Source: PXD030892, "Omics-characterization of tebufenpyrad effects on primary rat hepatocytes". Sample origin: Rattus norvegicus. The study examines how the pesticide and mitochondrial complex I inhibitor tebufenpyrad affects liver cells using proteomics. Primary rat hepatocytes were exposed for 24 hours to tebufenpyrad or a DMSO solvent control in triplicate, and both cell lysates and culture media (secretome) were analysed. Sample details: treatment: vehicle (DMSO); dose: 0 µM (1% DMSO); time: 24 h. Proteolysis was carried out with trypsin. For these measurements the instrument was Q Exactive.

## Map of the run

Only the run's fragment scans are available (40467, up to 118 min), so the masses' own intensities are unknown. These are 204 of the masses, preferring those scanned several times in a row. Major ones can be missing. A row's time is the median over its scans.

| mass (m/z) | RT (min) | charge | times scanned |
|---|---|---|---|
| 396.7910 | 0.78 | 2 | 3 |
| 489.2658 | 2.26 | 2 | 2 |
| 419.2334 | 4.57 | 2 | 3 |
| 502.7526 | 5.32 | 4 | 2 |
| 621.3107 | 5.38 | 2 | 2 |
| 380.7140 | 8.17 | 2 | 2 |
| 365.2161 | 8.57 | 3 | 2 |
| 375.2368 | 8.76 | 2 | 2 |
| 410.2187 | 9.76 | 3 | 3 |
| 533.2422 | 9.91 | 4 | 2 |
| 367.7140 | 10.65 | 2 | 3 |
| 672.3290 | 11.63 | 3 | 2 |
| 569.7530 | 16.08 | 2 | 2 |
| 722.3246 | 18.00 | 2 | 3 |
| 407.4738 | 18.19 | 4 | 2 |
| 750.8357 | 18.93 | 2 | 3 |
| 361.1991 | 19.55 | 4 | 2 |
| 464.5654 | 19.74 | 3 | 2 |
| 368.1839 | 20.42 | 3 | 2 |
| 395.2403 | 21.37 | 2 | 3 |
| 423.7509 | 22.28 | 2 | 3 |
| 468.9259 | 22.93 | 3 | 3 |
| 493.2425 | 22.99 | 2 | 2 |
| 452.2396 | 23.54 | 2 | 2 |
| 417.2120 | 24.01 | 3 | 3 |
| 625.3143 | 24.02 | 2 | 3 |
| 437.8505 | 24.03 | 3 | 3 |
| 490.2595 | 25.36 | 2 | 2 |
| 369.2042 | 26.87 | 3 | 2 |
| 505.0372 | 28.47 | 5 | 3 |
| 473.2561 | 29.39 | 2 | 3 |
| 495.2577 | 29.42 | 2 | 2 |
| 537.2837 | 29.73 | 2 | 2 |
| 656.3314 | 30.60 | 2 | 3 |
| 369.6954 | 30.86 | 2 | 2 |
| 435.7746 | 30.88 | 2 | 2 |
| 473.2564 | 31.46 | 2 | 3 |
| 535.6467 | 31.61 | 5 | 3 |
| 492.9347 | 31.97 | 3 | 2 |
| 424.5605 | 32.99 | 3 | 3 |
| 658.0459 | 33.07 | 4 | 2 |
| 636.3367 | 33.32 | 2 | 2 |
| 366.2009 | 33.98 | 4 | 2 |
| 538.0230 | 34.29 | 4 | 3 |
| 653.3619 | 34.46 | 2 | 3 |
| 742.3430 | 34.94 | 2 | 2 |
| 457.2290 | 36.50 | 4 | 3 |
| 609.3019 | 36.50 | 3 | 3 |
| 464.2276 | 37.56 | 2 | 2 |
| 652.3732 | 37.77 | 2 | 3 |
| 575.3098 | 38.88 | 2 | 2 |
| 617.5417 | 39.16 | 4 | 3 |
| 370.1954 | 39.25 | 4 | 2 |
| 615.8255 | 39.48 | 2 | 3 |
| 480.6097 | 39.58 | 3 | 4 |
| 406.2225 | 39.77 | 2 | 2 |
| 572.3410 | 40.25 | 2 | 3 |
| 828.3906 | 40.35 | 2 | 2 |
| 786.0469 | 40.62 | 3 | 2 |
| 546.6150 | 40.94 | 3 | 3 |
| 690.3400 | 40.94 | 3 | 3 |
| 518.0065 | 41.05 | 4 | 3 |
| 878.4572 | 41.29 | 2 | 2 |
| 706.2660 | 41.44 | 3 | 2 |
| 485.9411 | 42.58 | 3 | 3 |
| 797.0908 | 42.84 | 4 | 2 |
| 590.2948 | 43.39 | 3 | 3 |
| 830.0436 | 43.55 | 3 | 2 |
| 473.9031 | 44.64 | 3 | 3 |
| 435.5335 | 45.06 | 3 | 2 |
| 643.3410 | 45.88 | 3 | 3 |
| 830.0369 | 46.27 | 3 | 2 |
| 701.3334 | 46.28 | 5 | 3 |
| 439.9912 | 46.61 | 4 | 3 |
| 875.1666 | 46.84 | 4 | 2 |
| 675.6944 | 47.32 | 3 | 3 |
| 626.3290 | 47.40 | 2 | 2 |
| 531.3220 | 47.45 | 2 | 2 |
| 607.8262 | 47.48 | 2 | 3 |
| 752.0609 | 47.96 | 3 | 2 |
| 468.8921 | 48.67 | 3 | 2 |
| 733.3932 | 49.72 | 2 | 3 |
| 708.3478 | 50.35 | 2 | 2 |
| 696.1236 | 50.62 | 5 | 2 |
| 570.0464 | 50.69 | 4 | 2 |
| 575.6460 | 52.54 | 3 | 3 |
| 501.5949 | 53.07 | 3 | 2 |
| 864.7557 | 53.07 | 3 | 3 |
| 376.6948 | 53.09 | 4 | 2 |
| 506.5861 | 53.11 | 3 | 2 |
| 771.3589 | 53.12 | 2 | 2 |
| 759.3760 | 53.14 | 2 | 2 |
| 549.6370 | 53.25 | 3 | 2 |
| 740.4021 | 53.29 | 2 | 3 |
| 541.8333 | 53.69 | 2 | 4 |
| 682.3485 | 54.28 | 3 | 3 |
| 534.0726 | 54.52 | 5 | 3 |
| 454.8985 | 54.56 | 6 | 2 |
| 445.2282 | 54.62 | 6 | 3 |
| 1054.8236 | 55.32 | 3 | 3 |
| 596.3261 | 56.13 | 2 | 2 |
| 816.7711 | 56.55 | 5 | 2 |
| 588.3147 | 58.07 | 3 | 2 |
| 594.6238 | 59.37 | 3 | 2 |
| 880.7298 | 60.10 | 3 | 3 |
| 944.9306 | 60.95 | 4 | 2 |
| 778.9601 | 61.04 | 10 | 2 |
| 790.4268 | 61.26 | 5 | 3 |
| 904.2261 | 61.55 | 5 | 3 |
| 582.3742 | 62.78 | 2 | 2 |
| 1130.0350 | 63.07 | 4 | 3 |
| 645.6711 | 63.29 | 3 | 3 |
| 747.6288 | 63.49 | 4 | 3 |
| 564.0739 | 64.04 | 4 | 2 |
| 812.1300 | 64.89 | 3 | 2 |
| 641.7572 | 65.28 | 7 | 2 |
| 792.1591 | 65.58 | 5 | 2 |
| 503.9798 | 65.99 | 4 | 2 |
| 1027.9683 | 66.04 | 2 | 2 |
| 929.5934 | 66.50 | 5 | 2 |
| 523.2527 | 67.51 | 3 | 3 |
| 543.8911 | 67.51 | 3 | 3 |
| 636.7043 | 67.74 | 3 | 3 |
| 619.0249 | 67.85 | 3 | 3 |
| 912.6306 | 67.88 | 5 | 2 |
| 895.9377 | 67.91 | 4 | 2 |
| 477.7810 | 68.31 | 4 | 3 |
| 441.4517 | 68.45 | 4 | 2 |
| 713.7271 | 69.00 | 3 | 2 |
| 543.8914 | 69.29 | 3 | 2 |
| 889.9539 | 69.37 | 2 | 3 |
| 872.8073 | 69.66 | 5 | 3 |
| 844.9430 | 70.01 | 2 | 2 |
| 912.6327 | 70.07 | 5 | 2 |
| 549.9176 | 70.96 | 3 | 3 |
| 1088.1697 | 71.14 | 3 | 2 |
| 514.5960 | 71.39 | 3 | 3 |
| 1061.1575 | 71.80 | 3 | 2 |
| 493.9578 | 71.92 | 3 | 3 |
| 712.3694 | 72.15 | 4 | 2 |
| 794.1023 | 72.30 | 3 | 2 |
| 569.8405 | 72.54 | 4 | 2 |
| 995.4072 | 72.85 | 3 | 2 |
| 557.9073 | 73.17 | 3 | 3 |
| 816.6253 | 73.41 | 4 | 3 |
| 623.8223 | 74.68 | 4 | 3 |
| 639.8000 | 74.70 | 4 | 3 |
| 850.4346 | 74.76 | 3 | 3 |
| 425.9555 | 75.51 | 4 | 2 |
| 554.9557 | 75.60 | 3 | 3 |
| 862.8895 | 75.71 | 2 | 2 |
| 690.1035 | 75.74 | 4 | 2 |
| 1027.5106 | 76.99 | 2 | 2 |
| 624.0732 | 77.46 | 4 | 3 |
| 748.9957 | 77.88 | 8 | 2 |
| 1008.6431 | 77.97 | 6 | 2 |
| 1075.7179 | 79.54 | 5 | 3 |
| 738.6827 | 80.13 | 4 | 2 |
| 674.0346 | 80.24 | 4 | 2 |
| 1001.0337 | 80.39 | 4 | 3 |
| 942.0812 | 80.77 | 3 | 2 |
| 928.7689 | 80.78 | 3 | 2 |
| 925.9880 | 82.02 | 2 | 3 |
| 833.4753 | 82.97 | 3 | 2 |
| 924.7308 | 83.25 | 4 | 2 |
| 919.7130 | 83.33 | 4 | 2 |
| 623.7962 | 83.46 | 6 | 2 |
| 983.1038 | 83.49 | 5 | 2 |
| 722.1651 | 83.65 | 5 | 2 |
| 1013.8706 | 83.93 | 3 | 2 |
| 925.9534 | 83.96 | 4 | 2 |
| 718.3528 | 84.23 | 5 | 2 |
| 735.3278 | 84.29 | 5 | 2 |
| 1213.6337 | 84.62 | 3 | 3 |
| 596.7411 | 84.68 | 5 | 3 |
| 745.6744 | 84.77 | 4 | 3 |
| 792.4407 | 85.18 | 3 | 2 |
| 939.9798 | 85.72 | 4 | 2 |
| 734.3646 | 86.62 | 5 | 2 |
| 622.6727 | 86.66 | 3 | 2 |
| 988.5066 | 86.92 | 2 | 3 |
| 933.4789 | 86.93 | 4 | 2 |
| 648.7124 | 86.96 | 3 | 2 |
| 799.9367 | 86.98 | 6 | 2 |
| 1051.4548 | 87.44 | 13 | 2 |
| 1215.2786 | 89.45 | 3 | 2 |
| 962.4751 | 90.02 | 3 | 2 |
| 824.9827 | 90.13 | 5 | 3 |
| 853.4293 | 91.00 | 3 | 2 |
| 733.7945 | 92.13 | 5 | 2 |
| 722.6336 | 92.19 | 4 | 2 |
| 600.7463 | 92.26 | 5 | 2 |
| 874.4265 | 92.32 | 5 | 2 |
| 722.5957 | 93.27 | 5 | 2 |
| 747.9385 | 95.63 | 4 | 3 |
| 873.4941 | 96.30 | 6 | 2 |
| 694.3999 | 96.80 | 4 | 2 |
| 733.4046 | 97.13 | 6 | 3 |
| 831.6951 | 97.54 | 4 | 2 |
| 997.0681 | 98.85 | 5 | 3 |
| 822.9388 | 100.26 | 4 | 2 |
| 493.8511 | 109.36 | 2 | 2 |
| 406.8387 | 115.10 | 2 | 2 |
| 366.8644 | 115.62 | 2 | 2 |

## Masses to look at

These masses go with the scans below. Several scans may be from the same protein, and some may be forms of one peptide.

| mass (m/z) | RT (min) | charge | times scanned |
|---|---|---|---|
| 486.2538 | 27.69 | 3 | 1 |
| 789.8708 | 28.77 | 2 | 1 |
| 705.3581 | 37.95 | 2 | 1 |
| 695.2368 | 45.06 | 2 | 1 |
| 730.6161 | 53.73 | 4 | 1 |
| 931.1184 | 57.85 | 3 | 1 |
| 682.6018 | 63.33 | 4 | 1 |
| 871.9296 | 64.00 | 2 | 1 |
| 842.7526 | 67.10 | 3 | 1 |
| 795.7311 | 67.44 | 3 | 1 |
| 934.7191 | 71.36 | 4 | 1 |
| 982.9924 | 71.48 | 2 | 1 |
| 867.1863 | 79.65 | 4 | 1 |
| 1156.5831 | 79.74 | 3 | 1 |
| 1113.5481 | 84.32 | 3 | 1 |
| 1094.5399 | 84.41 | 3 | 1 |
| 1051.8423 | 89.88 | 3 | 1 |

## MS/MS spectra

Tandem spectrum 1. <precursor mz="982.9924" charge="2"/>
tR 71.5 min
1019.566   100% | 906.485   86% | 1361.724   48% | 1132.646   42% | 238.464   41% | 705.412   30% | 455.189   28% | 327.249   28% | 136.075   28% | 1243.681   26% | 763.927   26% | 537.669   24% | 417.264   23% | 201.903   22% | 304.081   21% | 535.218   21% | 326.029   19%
Proposed peptide: AGGTGEMTQLLNSLC[+57.0215]TAIK
Confidence in the match: 60%
Other contenders: none close
From: Fructose-1,6-bisphosphatase 1 (Fbp1, P19112), if the peptide is right
Peak assignments: [(455.189, "b6-H2O"), (906.485, "y8"), (1019.566, "y9"), (1132.646, "y10"), (1243.681, "y11-NH3"), (1361.724, "y12")]

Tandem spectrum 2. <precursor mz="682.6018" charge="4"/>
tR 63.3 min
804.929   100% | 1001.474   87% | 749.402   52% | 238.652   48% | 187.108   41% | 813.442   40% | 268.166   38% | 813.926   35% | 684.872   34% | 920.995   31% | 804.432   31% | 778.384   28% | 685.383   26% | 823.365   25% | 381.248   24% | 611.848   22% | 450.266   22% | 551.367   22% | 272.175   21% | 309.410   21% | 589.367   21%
Proposed peptide: APVIMGSTEDVQEFLEIYNKDKAK at M+2
Confidence in the match: 90%
Other contenders: none close
From: Fructose-1,6-bisphosphatase 1 (Fbp1, P19112)
Peak assignments: [(268.166, "b3"), (381.248, "b4"), (589.367, "y5"), (684.872, "y11(2+)"), (749.402, "y12(2+)"), (804.432, "y13-H2O(2+)"), (804.929, "y13-NH3(2+)"), (813.442, "y13(2+)"), (1001.474, "b10")]

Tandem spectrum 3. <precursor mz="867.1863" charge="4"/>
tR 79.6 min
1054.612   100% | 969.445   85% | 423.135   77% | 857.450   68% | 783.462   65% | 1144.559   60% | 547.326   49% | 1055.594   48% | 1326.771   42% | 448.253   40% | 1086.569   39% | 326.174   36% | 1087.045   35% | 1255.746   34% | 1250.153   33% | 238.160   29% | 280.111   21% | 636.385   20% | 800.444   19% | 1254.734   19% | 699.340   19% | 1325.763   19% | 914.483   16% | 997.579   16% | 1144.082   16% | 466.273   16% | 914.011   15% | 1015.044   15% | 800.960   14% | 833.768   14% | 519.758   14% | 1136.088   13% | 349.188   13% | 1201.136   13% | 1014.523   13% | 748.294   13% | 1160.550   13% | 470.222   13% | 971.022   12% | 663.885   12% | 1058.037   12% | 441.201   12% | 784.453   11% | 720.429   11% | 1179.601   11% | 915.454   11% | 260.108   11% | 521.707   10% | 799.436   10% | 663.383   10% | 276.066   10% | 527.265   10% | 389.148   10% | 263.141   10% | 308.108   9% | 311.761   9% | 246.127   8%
Proposed peptide: GKYVVC[+57.0215]FDPLDGSSNIDC[+57.0215]LASIGTIFGIYRK
Confidence in the match: 99%
Other contenders: none close
From: Fructose-1,6-bisphosphatase 1 (Fbp1, P19112)
Peak assignments: [(260.108, "internal VC[+57.0215]"), (263.141, "internal YV"), (276.066, "internal DC[+57.0215]"), (280.111, "internal C[+57.0215]F-CO"), (308.108, "internal C[+57.0215]F"), (326.174, "internal DPL"), (349.188, "b3"), (389.148, "internal IDC[+57.0215]"), (423.135, "internal C[+57.0215]FD"), (441.201, "internal DPLD"), (448.253, "b4"), (466.273, "y3"), (547.326, "b5"), (636.385, "y5"), (663.383, "y12(2+)"), (663.885, "y12(2+) isotope"), (783.462, "y6"), (857.450, "y15(2+)"), (914.011, "y16(2+)"), (969.445, "b8"), (971.022, "y17(2+)"), (997.579, "y8"), (1014.523, "y18(2+)"), (1054.612, "y9"), (1058.037, "y19(2+)"), (1086.569, "y20(2+)"), (1144.082, "y21(2+)"), (1179.601, "b10"), (1254.734, "y11"), (1325.763, "y12")]

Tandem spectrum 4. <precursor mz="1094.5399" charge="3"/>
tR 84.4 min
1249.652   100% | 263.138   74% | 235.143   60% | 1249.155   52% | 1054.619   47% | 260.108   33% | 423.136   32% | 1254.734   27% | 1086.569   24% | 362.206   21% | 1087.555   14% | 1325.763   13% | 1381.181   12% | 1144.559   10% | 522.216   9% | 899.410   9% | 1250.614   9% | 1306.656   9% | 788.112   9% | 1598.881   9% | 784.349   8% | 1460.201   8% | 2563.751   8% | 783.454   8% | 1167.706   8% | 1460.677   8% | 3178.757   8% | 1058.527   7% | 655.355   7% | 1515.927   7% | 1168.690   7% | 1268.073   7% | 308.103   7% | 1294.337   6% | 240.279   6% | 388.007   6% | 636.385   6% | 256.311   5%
Proposed peptide: YVVC[+57.0215]FDPLDGSSNIDC[+57.0215]LASIGTIFGIYRK at M+1
Confidence in the match: 90%
Other contenders: none close
From: Fructose-1,6-bisphosphatase 1 (Fbp1, P19112)
Peak assignments: [(235.143, "a2"), (260.108, "internal VC[+57.0215]"), (263.138, "b2"), (362.206, "b3"), (423.136, "internal C[+57.0215]FD"), (636.385, "y5"), (783.454, "y6"), (784.349, "b6"), (1054.619, "y9"), (1086.569, "y20(2+)"), (1167.706, "y10"), (1249.155, "y23(2+)"), (1249.652, "y23(2+) isotope"), (1254.734, "y11"), (1306.656, "y24(2+)"), (1325.763, "y12"), (1460.201, "y26(2+)"), (1598.881, "y14")]

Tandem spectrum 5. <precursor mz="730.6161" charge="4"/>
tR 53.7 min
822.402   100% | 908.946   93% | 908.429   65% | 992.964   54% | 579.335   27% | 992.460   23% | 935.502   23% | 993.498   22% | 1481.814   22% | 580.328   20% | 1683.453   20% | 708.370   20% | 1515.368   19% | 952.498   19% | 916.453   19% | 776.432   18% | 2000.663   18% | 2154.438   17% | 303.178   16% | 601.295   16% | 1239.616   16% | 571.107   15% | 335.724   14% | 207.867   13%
Proposed peptide: KGNIYSINEGYAKDFDPAINEYIQR at M+1
Confidence in the match: 90%
Other contenders: none close
From: Fructose-1,6-bisphosphatase 1 (Fbp1, P19112)
Peak assignments: [(303.178, "y2"), (579.335, "y4"), (601.295, "y10-NH3(2+)"), (708.370, "y5"), (776.432, "b7"), (822.402, "y6"), (908.429, "b16(2+)"), (935.502, "y7"), (992.460, "b18(2+)"), (992.964, "b18(2+) isotope"), (1239.616, "b11")]

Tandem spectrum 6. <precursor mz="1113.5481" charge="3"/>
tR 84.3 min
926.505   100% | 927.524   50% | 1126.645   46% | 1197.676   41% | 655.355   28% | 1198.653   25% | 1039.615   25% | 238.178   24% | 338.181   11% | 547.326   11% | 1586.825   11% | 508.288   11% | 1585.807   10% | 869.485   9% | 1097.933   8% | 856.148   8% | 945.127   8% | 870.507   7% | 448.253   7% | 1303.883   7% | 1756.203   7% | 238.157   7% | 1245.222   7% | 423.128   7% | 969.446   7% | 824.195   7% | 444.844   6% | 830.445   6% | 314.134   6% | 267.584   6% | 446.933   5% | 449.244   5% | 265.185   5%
Proposed peptide: GKYVVC[+57.0215]FDPLDGSSNIDC[+57.0215]LASIGTIFGIYR at M+1
Confidence in the match: 90%
Other contenders: none close
From: Fructose-1,6-bisphosphatase 1 (Fbp1, P19112)
Peak assignments: [(338.181, "y2"), (448.253, "b4"), (508.288, "y4"), (547.326, "b5"), (655.355, "y5"), (869.485, "y7"), (926.505, "y8"), (969.446, "b8"), (1126.645, "y10"), (1197.676, "y11"), (1585.807, "y14")]

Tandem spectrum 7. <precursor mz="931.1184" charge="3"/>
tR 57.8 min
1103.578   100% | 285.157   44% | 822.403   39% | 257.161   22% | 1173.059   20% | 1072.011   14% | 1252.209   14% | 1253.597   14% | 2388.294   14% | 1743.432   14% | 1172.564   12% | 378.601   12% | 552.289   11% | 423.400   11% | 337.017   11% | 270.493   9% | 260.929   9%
Proposed peptide: GNIYSINEGYAKDFDPAINEYIQR at M+1
Confidence in the match: 60%
Other contenders: none close
From: Fructose-1,6-bisphosphatase 1 (Fbp1, P19112), if the peptide is right
Peak assignments: [(257.161, "a3"), (285.157, "b3"), (552.289, "y9(2+)"), (822.403, "y6"), (1072.011, "y18(2+)"), (1103.578, "y9"), (1253.597, "y21(2+)")]

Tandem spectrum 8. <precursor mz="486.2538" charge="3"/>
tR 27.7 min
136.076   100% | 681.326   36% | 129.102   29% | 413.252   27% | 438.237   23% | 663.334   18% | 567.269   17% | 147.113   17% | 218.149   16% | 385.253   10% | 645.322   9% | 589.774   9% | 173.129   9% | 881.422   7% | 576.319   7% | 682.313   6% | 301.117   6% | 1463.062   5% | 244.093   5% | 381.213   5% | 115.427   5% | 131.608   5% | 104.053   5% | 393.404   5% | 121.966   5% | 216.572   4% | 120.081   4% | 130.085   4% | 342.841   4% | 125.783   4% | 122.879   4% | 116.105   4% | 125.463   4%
Proposed peptide: KGNIYSINEGYAK
Confidence in the match: 99%
Other contenders: none close
From: Fructose-1,6-bisphosphatase 1 (Fbp1, P19112)
Peak assignments: [(129.102, "y1-H2O"), (130.085, "y1-NH3"), (136.076, "imm Y"), (147.113, "y1"), (218.149, "y2"), (244.093, "internal NE"), (301.117, "internal NEG"), (381.213, "y3"), (385.253, "a4"), (413.252, "b4"), (438.237, "y4"), (567.269, "y5"), (576.319, "b5"), (663.334, "b6"), (681.326, "y6"), (881.422, "y8")]

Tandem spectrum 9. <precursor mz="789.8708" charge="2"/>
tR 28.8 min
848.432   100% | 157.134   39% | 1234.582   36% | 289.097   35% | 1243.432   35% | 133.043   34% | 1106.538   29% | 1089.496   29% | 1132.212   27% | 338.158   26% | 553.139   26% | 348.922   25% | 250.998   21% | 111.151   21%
Proposed peptide: AIC[+57.0215]GANGSPYGENLR
Confidence in the match: 60%
Other contenders: none close
From: Ribonuclease, RNase A family 4, isoform CRA_c (Rnase4, A6KED1), if the peptide is right
Peak assignments: [(133.043, "imm C(cam)"), (157.134, "a2"), (289.097, "internal C[+57.0215]GA"), (848.432, "y7"), (1089.496, "y10-NH3"), (1106.538, "y10"), (1234.582, "y12")]

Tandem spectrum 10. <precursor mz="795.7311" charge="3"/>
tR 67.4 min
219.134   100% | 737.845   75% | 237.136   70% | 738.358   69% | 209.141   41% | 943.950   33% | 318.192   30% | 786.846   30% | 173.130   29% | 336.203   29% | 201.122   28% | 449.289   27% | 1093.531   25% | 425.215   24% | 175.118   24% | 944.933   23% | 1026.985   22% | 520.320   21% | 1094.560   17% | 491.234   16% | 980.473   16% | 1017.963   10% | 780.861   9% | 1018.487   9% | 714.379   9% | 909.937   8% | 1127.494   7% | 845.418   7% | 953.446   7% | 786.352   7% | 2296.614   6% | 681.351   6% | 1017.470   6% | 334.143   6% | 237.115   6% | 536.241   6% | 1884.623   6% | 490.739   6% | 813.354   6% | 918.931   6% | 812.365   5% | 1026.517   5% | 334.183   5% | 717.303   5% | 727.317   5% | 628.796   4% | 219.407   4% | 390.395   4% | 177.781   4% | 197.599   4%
Proposed peptide: HVVIAC[+57.0215]ENGLPVHFDESFISL at M+2
Confidence in the match: 50%
Other contenders: HVVIAC[+57.0215]EN[+0.9840]GLPVHFDESFISL at M+1 (40%)
The 1 Da shift has two readings: isotope or deamidation.
From: Ribonuclease, RNase A family 4, isoform CRA_c (Rnase4, A6KED1)
Peak assignments under the best match: [(201.122, "y2-H2O"), (209.141, "a2"), (219.134, "y2"), (237.136, "b2"), (318.192, "b3-H2O"), (336.203, "b3"), (449.289, "b4"), (490.739, "b9(2+)"), (520.320, "b5"), (943.950, "b17-H2O(2+)"), (980.473, "b9"), (1017.470, "b18-H2O(2+)"), (1017.963, "b18-NH3(2+)"), (1093.531, "b10")]

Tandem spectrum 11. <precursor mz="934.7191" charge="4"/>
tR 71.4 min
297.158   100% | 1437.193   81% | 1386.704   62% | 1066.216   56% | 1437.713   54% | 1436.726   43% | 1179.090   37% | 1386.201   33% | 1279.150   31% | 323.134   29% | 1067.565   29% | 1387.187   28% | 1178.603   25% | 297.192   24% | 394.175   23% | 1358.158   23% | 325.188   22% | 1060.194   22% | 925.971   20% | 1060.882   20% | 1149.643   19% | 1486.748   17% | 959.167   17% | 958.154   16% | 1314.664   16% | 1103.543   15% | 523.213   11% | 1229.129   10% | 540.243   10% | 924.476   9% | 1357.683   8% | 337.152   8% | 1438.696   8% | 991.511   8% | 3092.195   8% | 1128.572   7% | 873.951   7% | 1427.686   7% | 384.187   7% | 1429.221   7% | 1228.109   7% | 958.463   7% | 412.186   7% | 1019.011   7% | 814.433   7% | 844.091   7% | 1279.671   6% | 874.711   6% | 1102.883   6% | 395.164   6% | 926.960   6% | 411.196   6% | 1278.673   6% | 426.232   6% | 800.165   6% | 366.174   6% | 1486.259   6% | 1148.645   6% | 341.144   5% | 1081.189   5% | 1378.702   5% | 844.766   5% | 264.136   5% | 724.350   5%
Proposed peptide: ENPAQPGAVTGSATVTAFWHSLLGC[+57.0215]C[+57.0215]QLPSRPGIR
Confidence in the match: 90%
Other contenders: none close
From: Aspartate dehydrogenase domain-containing protein (Aspdh, A0A8L2QVB9)
Peak assignments: [(297.158, "internal PAQ"), (323.134, "b3-H2O"), (325.188, "internal PGAV"), (341.144, "b3"), (384.187, "a4"), (394.175, "b4-H2O"), (395.164, "b4-NH3"), (412.186, "b4"), (523.213, "b5-NH3"), (540.243, "b5"), (873.951, "y33(4+)"), (924.476, "y25(3+)"), (925.971, "y16(2+)"), (958.154, "y26(3+)"), (1019.011, "y17(2+)"), (1066.216, "y30(3+)"), (1103.543, "b22-NH3(2+)"), (1178.603, "y20(2+)"), (1228.109, "y21(2+)"), (1278.673, "y22(2+)"), (1357.683, "y24(2+)"), (1386.201, "y25(2+)"), (1386.704, "y25(2+) isotope"), (1436.726, "y26(2+)"), (1486.259, "y27(2+)"), (1486.748, "y27(2+) isotope")]

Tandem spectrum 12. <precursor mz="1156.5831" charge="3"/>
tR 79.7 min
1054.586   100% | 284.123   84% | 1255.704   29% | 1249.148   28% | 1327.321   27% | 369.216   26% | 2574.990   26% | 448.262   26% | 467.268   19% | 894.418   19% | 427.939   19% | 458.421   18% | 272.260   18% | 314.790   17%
Proposed peptide: GKYVVC[+57.0215]FDPLDGSSNIDC[+57.0215]LASIGTIFGIYRK at M+2
Confidence in the match: 60%
Other contenders: none close
From: Fructose-1,6-bisphosphatase 1 (Fbp1, P19112), if the peptide is right
Peak assignments: [(448.262, "b4"), (1054.586, "y9"), (1249.148, "y23(2+)")]

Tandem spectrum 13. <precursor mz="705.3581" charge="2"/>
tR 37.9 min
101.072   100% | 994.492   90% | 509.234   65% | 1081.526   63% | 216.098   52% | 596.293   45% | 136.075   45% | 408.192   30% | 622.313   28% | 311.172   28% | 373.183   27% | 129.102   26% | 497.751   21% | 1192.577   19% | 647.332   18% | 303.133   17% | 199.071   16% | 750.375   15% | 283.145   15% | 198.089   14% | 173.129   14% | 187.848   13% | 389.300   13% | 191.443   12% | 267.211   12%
Proposed peptide: ISQSPFQITTC[+57.0215]K
Confidence in the match: 99%
Other contenders: none close
From: Ribonuclease, RNase A family 4, isoform CRA_c (Rnase4, A6KED1)
Peak assignments: [(129.102, "y1-H2O"), (173.129, "a2"), (216.098, "internal SQ"), (311.172, "b3-H2O"), (373.183, "internal PFQ"), (408.192, "y3"), (497.751, "y8(2+)"), (509.234, "y4"), (596.293, "y10-H2O(2+)"), (622.313, "y5"), (750.375, "y6"), (994.492, "y8"), (1081.526, "y9")]

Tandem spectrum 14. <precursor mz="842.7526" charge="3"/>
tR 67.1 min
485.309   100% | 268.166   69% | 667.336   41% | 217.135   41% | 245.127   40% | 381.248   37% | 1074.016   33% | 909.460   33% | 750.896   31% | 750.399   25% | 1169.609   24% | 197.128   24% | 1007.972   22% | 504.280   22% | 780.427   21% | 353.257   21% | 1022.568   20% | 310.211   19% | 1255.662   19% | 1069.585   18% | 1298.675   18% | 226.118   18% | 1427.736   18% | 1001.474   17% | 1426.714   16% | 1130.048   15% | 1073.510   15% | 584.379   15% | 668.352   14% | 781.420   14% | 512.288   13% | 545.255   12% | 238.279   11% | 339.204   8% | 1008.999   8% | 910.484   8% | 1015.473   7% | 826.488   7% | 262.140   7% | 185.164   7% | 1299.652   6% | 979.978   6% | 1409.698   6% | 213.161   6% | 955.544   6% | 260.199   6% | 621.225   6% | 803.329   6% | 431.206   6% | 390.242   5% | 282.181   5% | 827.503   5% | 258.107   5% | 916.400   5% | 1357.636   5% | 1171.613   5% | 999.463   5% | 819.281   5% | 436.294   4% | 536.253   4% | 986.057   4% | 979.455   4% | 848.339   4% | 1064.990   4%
Proposed peptide: APVIMGSTEDVQEFLEIYNKDK
Confidence in the match: 99%
Other contenders: none close
From: Fructose-1,6-bisphosphatase 1 (Fbp1, P19112)
Peak assignments: [(185.164, "internal VI-CO"), (197.128, "internal PV"), (213.161, "internal VI"), (258.107, "internal QE"), (262.140, "y2"), (268.166, "b3"), (310.211, "internal PVI"), (353.257, "a4"), (381.248, "b4"), (390.242, "y3"), (504.280, "y4"), (512.288, "b5"), (667.336, "y5"), (780.427, "y6"), (909.460, "y7"), (979.455, "y16(2+)"), (999.463, "y17-NH3(2+)"), (1001.474, "b10"), (1007.972, "y17(2+)"), (1022.568, "y8"), (1064.990, "y18-NH3(2+)"), (1073.510, "y18(2+)"), (1074.016, "y18(2+) isotope"), (1130.048, "y19(2+)"), (1169.609, "y9"), (1298.675, "y10"), (1357.636, "b13"), (1409.698, "y11-NH3"), (1426.714, "y11")]

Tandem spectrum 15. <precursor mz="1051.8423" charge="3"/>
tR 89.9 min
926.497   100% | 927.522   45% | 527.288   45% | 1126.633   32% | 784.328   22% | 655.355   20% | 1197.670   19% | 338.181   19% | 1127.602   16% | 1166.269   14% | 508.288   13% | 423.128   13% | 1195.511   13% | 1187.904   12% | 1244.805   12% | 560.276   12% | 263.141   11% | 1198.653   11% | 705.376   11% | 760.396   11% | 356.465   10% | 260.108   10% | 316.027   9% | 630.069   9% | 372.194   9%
Proposed peptide: YVVC[+57.0215]FDPLDGSSNIDC[+57.0215]LASIGTIFGIYR at M+1
Confidence in the match: 85%
Other contenders: none close
From: Fructose-1,6-bisphosphatase 1 (Fbp1, P19112)
Peak assignments: [(260.108, "internal VC[+57.0215]"), (263.141, "b2"), (338.181, "y2"), (508.288, "y4"), (655.355, "y5"), (784.328, "b6"), (926.497, "y8"), (1126.633, "y10"), (1197.670, "y11")]

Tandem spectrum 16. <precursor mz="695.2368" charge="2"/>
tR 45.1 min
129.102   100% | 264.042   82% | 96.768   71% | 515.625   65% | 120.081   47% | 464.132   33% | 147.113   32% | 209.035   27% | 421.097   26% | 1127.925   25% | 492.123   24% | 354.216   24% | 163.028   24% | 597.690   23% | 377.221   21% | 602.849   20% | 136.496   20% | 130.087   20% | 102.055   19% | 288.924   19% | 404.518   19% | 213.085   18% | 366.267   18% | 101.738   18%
Proposed peptide: unassigned

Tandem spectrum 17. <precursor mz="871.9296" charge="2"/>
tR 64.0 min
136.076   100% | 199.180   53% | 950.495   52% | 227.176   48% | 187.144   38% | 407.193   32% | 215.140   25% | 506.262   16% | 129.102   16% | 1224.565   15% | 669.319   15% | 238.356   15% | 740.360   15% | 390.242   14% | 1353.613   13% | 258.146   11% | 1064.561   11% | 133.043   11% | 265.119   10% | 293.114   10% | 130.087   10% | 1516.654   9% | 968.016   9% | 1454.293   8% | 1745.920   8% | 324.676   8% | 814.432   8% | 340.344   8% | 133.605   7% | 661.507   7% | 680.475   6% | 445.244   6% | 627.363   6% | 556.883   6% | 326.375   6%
Proposed peptide: LLYEC[+57.0215]NPIAYVMEK
Confidence in the match: 99%
Other contenders: none close
From: Fructose-1,6-bisphosphatase 1 (Fbp1, P19112)
Peak assignments: [(129.102, "y1-H2O"), (130.087, "y1-NH3"), (133.043, "imm C(cam)"), (136.076, "imm Y"), (199.180, "a2"), (227.176, "b2"), (258.146, "y2-H2O"), (293.114, "internal YE"), (390.242, "b3"), (407.193, "y3"), (445.244, "internal PIAY"), (506.262, "y4"), (669.319, "y5"), (740.360, "y6"), (950.495, "y8"), (1224.565, "y10"), (1353.613, "y11"), (1516.654, "y12")]

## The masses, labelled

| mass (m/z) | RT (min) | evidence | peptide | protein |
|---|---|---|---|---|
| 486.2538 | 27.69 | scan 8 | KGNIYSINEGYAK | Fbp1 |
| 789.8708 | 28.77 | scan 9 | AIC[+57.0215]GANGSPYGENLR (uncertain) | Rnase4, if the peptide is right |
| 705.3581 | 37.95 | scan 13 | ISQSPFQITTC[+57.0215]K | Rnase4 |
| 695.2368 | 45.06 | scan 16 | no label | - |
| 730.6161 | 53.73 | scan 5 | KGNIYSINEGYAKDFDPAINEYIQR at M+1 | Fbp1 |
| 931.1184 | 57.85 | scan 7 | GNIYSINEGYAKDFDPAINEYIQR at M+1 (uncertain) | Fbp1, if the peptide is right |
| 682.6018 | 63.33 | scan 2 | APVIMGSTEDVQEFLEIYNKDKAK at M+2 | Fbp1 |
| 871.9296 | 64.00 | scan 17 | LLYEC[+57.0215]NPIAYVMEK | Fbp1 |
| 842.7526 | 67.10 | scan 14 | APVIMGSTEDVQEFLEIYNKDK | Fbp1 |
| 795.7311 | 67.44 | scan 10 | HVVIAC[+57.0215]ENGLPVHFDESFISL at M+2 (uncertain) | Rnase4 |
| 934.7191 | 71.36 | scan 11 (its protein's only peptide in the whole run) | ENPAQPGAVTGSATVTAFWHSLLGC[+57.0215]C[+57.0215]QLPSRPGIR | Aspdh (rests on one peptide) |
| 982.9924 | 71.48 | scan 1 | AGGTGEMTQLLNSLC[+57.0215]TAIK (uncertain) | Fbp1, if the peptide is right |
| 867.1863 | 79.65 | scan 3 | GKYVVC[+57.0215]FDPLDGSSNIDC[+57.0215]LASIGTIFGIYRK | Fbp1 |
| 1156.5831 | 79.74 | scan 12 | GKYVVC[+57.0215]FDPLDGSSNIDC[+57.0215]LASIGTIFGIYRK at M+2 (uncertain) | Fbp1, if the peptide is right |
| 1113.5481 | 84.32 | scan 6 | GKYVVC[+57.0215]FDPLDGSSNIDC[+57.0215]LASIGTIFGIYR at M+1 | Fbp1 |
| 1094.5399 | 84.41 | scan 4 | YVVC[+57.0215]FDPLDGSSNIDC[+57.0215]LASIGTIFGIYRK at M+1 | Fbp1 |
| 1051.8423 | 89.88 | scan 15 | YVVC[+57.0215]FDPLDGSSNIDC[+57.0215]LASIGTIFGIYR at M+1 | Fbp1 |

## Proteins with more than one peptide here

- Scans 2, 3, 4, 5, 6, 8, 14, 15 and 17: 9 peptides of Fructose-1,6-bisphosphatase 1 (Fbp1, P19112). These scans cover residues 112-142, 206-230, 278-291 and 315-338 of its 363 residues. Scans 1, 7 and 12 may belong here too.
- Scans 10 and 13: 2 peptides of Ribonuclease, RNase A family 4, isoform CRA_c (Rnase4, A6KED1). These scans cover residues 148-159 and 179-199 of its 199 residues. Scan 9 may belong here too.